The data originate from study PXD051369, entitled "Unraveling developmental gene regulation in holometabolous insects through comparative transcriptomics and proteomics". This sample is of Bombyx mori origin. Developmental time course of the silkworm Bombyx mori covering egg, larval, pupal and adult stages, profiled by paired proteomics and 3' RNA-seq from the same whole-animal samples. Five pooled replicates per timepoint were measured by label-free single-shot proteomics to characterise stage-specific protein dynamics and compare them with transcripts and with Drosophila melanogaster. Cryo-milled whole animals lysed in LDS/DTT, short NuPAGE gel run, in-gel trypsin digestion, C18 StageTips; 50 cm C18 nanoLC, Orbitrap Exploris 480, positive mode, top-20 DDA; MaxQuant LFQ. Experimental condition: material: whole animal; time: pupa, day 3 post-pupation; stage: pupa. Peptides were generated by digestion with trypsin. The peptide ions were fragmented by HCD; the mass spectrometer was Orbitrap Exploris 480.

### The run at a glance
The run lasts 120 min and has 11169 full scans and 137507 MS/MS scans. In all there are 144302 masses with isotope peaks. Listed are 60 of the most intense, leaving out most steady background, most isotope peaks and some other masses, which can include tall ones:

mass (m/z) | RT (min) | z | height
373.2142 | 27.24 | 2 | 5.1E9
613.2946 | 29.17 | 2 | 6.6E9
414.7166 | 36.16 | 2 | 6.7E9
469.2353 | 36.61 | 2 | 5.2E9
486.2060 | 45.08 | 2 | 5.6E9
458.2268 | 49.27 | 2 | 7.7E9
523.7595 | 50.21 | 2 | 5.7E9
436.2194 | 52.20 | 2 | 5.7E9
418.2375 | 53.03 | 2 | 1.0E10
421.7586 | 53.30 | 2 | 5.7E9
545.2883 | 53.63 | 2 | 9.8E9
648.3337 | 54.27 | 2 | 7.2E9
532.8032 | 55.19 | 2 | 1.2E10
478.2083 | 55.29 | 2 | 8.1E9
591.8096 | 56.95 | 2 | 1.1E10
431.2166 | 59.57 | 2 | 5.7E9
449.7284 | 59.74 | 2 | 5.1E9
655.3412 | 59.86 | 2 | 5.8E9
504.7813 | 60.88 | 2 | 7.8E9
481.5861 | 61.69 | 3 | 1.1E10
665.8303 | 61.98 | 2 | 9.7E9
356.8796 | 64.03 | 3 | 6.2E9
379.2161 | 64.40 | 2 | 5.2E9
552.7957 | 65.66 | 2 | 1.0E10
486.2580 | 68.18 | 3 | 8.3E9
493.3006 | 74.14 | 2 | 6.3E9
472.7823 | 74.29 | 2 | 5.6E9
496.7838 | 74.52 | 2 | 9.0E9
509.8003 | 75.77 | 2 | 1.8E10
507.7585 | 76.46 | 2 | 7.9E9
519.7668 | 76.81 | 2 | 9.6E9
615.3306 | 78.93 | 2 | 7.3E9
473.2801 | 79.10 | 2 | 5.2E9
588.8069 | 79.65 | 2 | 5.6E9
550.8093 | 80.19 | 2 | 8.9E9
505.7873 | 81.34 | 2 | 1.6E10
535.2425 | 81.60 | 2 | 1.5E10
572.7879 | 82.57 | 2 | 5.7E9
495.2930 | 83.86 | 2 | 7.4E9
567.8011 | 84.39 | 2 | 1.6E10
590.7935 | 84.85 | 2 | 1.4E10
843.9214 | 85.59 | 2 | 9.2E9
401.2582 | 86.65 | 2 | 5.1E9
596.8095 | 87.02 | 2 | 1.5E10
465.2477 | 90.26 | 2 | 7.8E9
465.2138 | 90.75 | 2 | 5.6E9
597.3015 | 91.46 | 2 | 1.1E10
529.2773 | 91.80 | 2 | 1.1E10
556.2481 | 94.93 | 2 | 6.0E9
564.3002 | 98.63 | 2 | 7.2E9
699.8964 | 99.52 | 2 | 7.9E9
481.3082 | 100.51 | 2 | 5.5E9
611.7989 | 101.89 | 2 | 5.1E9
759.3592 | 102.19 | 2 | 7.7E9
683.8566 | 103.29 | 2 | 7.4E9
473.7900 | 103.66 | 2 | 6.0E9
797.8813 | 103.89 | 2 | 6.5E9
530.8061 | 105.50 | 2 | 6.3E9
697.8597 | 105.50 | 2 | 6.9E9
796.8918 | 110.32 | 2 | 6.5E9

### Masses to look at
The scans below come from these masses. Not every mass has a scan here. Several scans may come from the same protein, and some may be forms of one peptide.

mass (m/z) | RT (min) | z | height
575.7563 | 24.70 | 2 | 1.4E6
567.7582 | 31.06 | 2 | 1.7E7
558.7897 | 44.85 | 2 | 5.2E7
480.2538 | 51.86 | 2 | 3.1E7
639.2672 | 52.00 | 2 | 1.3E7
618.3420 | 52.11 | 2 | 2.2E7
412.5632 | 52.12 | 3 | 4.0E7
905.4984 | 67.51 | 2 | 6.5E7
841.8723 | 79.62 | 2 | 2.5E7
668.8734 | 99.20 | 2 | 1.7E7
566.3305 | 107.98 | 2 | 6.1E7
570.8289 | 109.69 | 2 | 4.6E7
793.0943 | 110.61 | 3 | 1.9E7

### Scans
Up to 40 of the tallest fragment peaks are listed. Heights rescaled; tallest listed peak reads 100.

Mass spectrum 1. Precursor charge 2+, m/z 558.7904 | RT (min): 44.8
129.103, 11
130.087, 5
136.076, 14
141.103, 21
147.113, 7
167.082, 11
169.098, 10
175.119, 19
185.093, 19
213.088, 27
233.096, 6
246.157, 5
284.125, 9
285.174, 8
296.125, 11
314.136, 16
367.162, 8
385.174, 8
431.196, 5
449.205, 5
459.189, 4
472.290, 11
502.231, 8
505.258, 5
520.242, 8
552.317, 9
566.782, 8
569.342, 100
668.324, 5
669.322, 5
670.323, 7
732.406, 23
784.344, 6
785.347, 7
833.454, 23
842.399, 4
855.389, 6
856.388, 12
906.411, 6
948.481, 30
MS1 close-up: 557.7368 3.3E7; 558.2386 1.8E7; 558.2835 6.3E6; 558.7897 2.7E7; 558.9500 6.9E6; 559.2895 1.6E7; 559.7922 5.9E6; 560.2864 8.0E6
Fragment matches: 175.119 [y1], 472.290 [y4], 569.342 [y5], 285.174 [y5²⁺], 732.406 [y6], 833.454 [y7], 948.481 [y8], 169.098 [b2], 284.125 [b3], 385.174 [b4], 552.317 [y5-NH3], 367.162 [b4-H2O], 141.103 [a2], 185.093 [internal-PD-CO], 213.088 [internal-PD], 296.125 [internal-PDT-H2O], 314.136 [internal-PDT], 136.076 [immonium Y]
Candidate sequences:
1) APDTYPPVTR, firm
From: Dystroglycan 1 (A0A8R2DNK9)

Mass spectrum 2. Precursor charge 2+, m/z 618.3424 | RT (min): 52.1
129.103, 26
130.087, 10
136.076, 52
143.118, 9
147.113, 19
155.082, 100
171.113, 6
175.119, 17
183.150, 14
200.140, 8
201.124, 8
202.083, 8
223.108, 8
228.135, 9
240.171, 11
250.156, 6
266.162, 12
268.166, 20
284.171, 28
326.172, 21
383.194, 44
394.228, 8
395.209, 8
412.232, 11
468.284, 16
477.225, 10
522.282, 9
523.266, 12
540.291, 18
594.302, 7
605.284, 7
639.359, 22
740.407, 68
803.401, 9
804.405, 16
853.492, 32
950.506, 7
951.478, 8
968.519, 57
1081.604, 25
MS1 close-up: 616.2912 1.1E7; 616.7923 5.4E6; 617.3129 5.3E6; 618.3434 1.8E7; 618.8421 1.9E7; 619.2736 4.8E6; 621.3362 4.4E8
Fragment matches: 147.113 [y1], 284.171 [y2], 412.232 [y3], 540.291 [y4], 639.359 [y5], 740.407 [y6], 853.492 [y7], 968.519 [y8], 1081.604 [y9], 155.082 [b2], 268.166 [b3], 383.194 [b4], 129.103 [y1-H2O], 130.087 [y1-NH3], 266.162 [y2-H2O], 395.209 [y3-NH3], 522.282 [y4-H2O], 523.266 [y4-NH3], 950.506 [y8-H2O], 250.156 [b3-H2O], 240.171 [a3], 200.140 [internal-VQ-CO], 201.124 [internal-TV], 228.135 [internal-VQ], 326.172 [internal-PLD]
Candidate sequences:
1) GPLDITVQQHK, firm
From: Dystroglycan 1 (A0A8R2DNK9)

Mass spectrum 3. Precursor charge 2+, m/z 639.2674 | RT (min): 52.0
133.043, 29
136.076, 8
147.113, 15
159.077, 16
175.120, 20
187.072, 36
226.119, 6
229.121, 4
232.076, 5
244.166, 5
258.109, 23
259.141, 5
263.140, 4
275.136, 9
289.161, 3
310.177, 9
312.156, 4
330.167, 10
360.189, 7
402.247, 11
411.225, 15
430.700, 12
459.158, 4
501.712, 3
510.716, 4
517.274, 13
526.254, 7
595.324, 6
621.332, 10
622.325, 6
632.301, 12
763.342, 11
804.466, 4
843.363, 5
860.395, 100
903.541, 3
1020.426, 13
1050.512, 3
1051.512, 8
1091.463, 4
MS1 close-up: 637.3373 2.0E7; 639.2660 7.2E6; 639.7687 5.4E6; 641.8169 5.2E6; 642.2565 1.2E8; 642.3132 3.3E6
Fragment matches: 175.120 [y1], 289.161 [y2], 402.247 [y3], 517.274 [y4], 632.301 [y5], 763.342 [y6], 860.395 [y7], 430.700 [y7²⁺], 1020.426 [y8], 510.716 [y8²⁺], 1091.463 [y9], 187.072 [b2], 258.109 [b3], 843.363 [y7-NH3], 501.712 [y8-H2O²⁺], 159.077 [a2], 229.121 [internal-DI], 232.076 [internal-AC(+57.02)], 459.158 [internal-PMDD], 133.043 [immonium C(cam)]
Candidate sequences:
1) DAAC(+57.02)PMDDINR, firm
From: Dystroglycan 1 (A0A8R2DNK9)

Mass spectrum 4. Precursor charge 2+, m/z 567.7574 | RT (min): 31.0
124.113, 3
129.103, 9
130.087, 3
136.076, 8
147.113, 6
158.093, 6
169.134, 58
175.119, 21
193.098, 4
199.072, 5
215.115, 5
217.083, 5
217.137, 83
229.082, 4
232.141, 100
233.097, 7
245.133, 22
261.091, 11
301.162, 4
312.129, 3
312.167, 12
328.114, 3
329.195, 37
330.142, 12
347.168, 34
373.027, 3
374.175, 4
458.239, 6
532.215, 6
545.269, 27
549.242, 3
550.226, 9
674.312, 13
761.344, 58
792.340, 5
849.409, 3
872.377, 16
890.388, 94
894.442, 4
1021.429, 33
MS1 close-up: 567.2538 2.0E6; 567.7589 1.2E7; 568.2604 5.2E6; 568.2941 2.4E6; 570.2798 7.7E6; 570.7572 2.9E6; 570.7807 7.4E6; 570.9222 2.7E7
Fragment matches: 175.119 [y1], 232.141 [y2], 329.195 [y3], 458.239 [y4], 545.269 [y5], 674.312 [y6], 761.344 [y7], 890.388 [y8], 1021.429 [y9], 245.133 [b2], 374.175 [b3], 158.093 [y1-NH3], 215.115 [y2-NH3], 312.167 [y3-NH3], 872.377 [y8-H2O], 217.137 [a2], 199.072 [internal-ES-H2O], 217.083 [internal-ES], 233.097 [internal-ME-CO], 261.091 [internal-ME]
Candidate sequences:
1) IMESESEPGR, firm
From: Dystroglycan 1 (A0A8R2DNK9)

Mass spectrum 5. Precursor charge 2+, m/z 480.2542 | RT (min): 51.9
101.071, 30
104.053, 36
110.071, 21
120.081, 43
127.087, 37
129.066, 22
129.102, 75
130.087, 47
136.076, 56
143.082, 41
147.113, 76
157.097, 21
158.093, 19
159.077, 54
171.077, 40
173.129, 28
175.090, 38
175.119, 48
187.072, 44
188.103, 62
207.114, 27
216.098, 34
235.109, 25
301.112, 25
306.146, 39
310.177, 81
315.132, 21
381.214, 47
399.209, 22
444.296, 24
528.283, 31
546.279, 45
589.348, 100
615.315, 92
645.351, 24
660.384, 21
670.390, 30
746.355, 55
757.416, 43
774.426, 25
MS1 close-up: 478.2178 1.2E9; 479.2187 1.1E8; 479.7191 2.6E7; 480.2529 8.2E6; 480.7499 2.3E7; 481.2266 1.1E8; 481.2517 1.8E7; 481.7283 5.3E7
Fragment matches: 175.119 [y1], 444.296 [y4], 670.390 [y6], 757.416 [y7], 158.093 [y1-NH3], 175.090 [a2], 104.053 [immonium M]
Candidate sequences:
1) AMSPELGVR, good
From: Dystroglycan 1 (A0A8R2DNK9)
Apparently also in the isolation window: NTMSFAYK, 2+, precursor 481.23. Ions: 147.113 [y1], 216.098 [b2], 310.177 [y2], 381.214 [y3], 528.283 [y4], 615.315 [y5], 746.355 [y6]

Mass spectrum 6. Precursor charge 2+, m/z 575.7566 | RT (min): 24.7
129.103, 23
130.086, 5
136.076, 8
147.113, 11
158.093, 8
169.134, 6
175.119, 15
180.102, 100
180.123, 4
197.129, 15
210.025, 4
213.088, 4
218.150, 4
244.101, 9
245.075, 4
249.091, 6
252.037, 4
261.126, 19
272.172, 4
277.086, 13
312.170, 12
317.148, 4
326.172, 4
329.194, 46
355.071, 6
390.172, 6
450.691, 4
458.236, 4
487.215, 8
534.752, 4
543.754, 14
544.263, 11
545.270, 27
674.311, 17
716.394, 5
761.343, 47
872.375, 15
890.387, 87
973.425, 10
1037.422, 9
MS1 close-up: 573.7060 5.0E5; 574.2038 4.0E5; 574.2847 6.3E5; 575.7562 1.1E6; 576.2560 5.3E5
Compared with scan 4, the neutral mass is about 16.00 Da heavier. Shared peaks include that scan's y1, y3, y4, y5, y6, y7 and y8. Shifted by that mass: that scan's b2 to 261.126, b3 to 390.172, y9 to 1037.422.
Fragment matches: 175.119 [y1], 329.194 [y3], 458.236 [y4], 545.270 [y5], 674.311 [y6], 761.343 [y7], 890.387 [y8], 1037.422 [y9], 261.126 [b2], 390.172 [b3], 158.093 [y1-NH3], 312.170 [y3-NH3], 872.375 [y8-H2O], 973.425 [y9-CH4SO], 197.129 [b2-CH4SO], 326.172 [b3-CH4SO], 543.754 [p-CH4SO²⁺], 249.091 [internal-M(+15.99)E-CO], 277.086 [internal-M(+15.99)E]
Candidate sequences:
1) IM(+15.99)ESESEPGR, firm
From: Dystroglycan 1 (A0A8R2DNK9)

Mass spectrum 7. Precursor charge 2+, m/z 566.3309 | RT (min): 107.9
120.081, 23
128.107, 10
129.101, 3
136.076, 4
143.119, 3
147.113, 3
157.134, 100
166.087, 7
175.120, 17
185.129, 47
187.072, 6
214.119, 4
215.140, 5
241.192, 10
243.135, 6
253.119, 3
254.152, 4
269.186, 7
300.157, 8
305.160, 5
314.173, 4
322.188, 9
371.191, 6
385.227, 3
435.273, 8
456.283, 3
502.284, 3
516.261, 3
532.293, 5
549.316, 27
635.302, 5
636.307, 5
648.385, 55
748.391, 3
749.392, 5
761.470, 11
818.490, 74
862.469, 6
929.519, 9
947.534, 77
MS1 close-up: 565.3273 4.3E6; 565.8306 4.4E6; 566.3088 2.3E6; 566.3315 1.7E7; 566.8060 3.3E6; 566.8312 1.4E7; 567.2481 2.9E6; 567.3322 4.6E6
Fragment matches: 175.120 [y1], 322.188 [y2], 435.273 [y3], 549.316 [y4], 648.385 [y5], 761.470 [y6], 818.490 [y7], 947.534 [y8], 185.129 [b2], 314.173 [b3], 371.191 [b4], 305.160 [y2-NH3], 532.293 [y4-NH3], 929.519 [y8-H2O], 157.134 [a2], 187.072 [internal-EG], 214.119 [internal-VN], 215.140 [internal-LE-CO], 243.135 [internal-LE], 300.157 [internal-LEG], 120.081 [immonium F]
Candidate sequences:
1) ALEGIVNLFR, firm
From: Dystroglycan 1 (A0A8R2DNK9)

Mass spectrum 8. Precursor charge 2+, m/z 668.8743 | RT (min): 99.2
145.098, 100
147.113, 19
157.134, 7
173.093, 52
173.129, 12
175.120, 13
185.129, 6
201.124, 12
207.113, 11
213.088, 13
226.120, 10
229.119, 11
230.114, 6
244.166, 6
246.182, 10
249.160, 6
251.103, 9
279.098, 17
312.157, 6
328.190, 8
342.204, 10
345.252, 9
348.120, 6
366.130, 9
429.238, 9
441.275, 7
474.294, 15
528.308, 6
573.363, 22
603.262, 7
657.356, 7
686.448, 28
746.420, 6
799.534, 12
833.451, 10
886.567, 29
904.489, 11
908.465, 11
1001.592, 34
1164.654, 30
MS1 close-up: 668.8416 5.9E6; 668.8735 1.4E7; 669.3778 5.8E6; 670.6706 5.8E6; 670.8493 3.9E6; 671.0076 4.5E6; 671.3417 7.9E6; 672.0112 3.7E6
Fragment matches: 147.113 [y1], 246.182 [y2], 345.252 [y3], 474.294 [y4], 573.363 [y5], 686.448 [y6], 799.534 [y7], 886.567 [y8], 1001.592 [y9], 1164.654 [y10], 173.093 [b2], 145.098 [a2], 173.129 [internal-SL-CO], 201.124 [internal-SL], 229.119 [internal-VE], 251.103 [internal-YD-CO], 279.098 [internal-YD], 328.190 [internal-VEV], 342.204 [internal-IVE], 348.120 [internal-YDS-H2O], 366.130 [internal-YDS], 429.238 [internal-DSLI], 441.275 [internal-IVEV]
Candidate sequences:
1) TAYDSLIVEVVK, firm
From: Dystroglycan 1 (A0A8R2DNK9)

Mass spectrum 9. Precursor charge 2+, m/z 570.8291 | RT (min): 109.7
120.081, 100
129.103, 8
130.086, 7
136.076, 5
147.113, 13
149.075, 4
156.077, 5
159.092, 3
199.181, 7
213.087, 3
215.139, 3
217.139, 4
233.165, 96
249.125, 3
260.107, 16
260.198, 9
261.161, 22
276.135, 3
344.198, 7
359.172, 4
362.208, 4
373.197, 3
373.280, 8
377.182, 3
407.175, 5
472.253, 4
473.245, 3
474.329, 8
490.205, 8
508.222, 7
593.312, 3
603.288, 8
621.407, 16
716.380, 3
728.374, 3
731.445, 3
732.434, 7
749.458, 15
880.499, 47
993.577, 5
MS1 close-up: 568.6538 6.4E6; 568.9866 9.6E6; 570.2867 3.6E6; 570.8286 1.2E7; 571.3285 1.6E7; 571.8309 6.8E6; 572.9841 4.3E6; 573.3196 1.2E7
Fragment matches: 147.113 [y1], 260.198 [y2], 373.280 [y3], 474.329 [y4], 749.458 [y6], 880.499 [y7], 993.577 [y8], 261.161 [b2], 129.103 [y1-H2O], 130.086 [y1-NH3], 731.445 [y6-H2O], 732.434 [y6-NH3], 233.165 [a2], 215.139 [internal-TL], 249.125 [internal-FT], 260.107 [internal-MQ], 276.135 [internal-QF], 344.198 [internal-FTL-H2O], 359.172 [internal-QFT-H2O], 362.208 [internal-FTL], 377.182 [internal-QFT], 407.175 [internal-MQF], 508.222 [internal-MQFT], 120.081 [immonium F]
Candidate sequences:
1) FIMQFTLLK, firm
From: Dystroglycan 1 (A0A8R2DNK9)

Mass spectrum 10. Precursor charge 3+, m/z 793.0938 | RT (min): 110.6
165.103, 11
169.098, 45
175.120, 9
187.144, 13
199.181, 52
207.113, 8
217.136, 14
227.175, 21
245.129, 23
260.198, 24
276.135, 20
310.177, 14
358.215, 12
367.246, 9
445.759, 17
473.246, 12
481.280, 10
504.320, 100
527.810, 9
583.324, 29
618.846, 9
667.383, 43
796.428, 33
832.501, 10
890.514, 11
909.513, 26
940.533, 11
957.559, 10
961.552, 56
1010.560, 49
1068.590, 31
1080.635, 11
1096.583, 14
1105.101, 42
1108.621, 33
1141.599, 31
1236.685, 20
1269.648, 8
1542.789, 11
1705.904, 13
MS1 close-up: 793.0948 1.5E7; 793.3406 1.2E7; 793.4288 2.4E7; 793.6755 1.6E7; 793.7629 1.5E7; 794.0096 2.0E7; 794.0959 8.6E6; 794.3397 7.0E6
Fragment matches: 260.198 [y2], 504.320 [y4], 667.383 [y5], 796.428 [y6], 909.513 [y7], 1010.560 [y8], 1141.599 [y9], 1269.648 [y10], 1105.101 [y18²⁺], 169.098 [b2], 832.501 [b8], 961.552 [b9], 481.280 [b9²⁺], 1108.621 [b10], 1236.685 [b11], 618.846 [b11²⁺], 1096.583 [y18-NH3²⁺], 358.215 [b7-H2O²⁺], 217.136 [internal-PF-CO], 245.129 [internal-PF], 276.135 [internal-FQ], 367.246 [internal-PIR]
Candidate sequences:
1) APPIRPTVEFQMTLEYPFLK, firm
From: Dystroglycan 1 (A0A8R2DNK9)

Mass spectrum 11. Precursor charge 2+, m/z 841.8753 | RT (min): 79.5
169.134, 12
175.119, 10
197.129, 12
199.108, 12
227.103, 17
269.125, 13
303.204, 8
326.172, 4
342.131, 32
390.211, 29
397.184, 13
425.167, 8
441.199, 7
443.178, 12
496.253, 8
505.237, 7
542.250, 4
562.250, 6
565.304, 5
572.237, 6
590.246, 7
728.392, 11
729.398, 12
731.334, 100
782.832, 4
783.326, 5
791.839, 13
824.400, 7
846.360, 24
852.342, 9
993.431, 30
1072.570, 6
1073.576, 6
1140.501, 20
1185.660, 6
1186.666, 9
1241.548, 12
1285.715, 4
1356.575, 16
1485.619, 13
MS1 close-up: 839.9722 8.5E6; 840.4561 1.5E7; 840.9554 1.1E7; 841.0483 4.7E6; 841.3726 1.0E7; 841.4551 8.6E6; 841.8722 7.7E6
Fragment matches: 175.119 [y1], 390.211 [y4], 505.237 [y5], 731.334 [y7], 846.360 [y8], 993.431 [y9], 1140.501 [y10], 1241.548 [y11], 1356.575 [y12], 1485.619 [y13], 791.839 [y14²⁺], 197.129 [b2], 326.172 [b3], 441.199 [b4], 542.250 [b5], 782.832 [y14-H2O²⁺], 783.326 [y14-NH3²⁺], 169.134 [a2], 199.108 [internal-PE-CO], 227.103 [internal-PE], 342.131 [internal-PED], 443.178 [internal-PEDT], 590.246 [internal-PEDTF]
Candidate sequences:
1) VPEDTFFDPEDGGTR picked at isotope +1, firm
From: Dystroglycan 1 (A0A8R2DNK9)

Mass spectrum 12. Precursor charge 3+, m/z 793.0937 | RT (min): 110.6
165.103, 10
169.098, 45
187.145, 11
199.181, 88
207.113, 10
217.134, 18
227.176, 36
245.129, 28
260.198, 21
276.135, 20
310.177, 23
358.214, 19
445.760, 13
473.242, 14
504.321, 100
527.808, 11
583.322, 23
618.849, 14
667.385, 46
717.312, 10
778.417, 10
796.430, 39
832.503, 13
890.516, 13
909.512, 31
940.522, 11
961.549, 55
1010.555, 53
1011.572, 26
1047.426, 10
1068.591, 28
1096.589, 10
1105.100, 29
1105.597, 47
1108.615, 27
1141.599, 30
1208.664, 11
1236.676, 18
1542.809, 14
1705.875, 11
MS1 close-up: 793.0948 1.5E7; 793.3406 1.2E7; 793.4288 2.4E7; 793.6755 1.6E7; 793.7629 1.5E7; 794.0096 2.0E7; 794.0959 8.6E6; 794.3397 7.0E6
The same precursor as scan 10 and at about the same time. Shared peaks include scan 10's y2, y4, y5, y6, y7, y8, y9 and y18²⁺.
Fragment matches: 260.198 [y2], 504.321 [y4], 667.385 [y5], 796.430 [y6], 909.512 [y7], 1010.555 [y8], 1141.599 [y9], 1105.100 [y18²⁺], 169.098 [b2], 832.503 [b8], 961.549 [b9], 1108.615 [b10], 1236.676 [b11], 618.849 [b11²⁺], 778.417 [y6-H2O], 1096.589 [y18-NH3²⁺], 358.214 [b7-H2O²⁺], 217.134 [internal-PF-CO], 245.129 [internal-PF], 276.135 [internal-FQ], 1105.597 [y18²⁺ isotope]
Candidate sequences:
1) APPIRPTVEFQMTLEYPFLK, firm
From: Dystroglycan 1 (A0A8R2DNK9)

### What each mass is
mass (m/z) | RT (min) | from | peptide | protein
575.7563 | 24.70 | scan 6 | IM(+15.99)ESESEPGR | Dystroglycan 1 (A0A8R2DNK9)
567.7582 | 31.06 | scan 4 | IMESESEPGR | Dystroglycan 1 (A0A8R2DNK9)
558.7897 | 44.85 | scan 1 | APDTYPPVTR | Dystroglycan 1 (A0A8R2DNK9)
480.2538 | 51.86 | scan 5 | AMSPELGVR | Dystroglycan 1 (A0A8R2DNK9)
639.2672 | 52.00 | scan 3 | DAAC(+57.02)PMDDINR | Dystroglycan 1 (A0A8R2DNK9)
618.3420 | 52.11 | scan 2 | GPLDITVQQHK | Dystroglycan 1 (A0A8R2DNK9)
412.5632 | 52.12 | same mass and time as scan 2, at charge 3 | GPLDITVQQHK | Dystroglycan 1 (A0A8R2DNK9)
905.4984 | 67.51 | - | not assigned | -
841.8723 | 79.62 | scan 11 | VPEDTFFDPEDGGTR picked at isotope +1 | Dystroglycan 1 (A0A8R2DNK9)
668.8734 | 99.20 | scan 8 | TAYDSLIVEVVK | Dystroglycan 1 (A0A8R2DNK9)
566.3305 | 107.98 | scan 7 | ALEGIVNLFR | Dystroglycan 1 (A0A8R2DNK9)
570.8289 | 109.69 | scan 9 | FIMQFTLLK | Dystroglycan 1 (A0A8R2DNK9)
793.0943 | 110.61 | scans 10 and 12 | APPIRPTVEFQMTLEYPFLK | Dystroglycan 1 (A0A8R2DNK9)

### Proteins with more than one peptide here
- Scans 1, 2, 3, 4, 5, 6, 7, 8, 9, 10, 11 and 12: 10 peptides of Dystroglycan 1 (A0A8R2DNK9). These scans cover residues 659-669, 678-686, 698-707, 738-748, 752-761, 769-777, 795-804, 822-836 and 890-921 of its 1181 residues.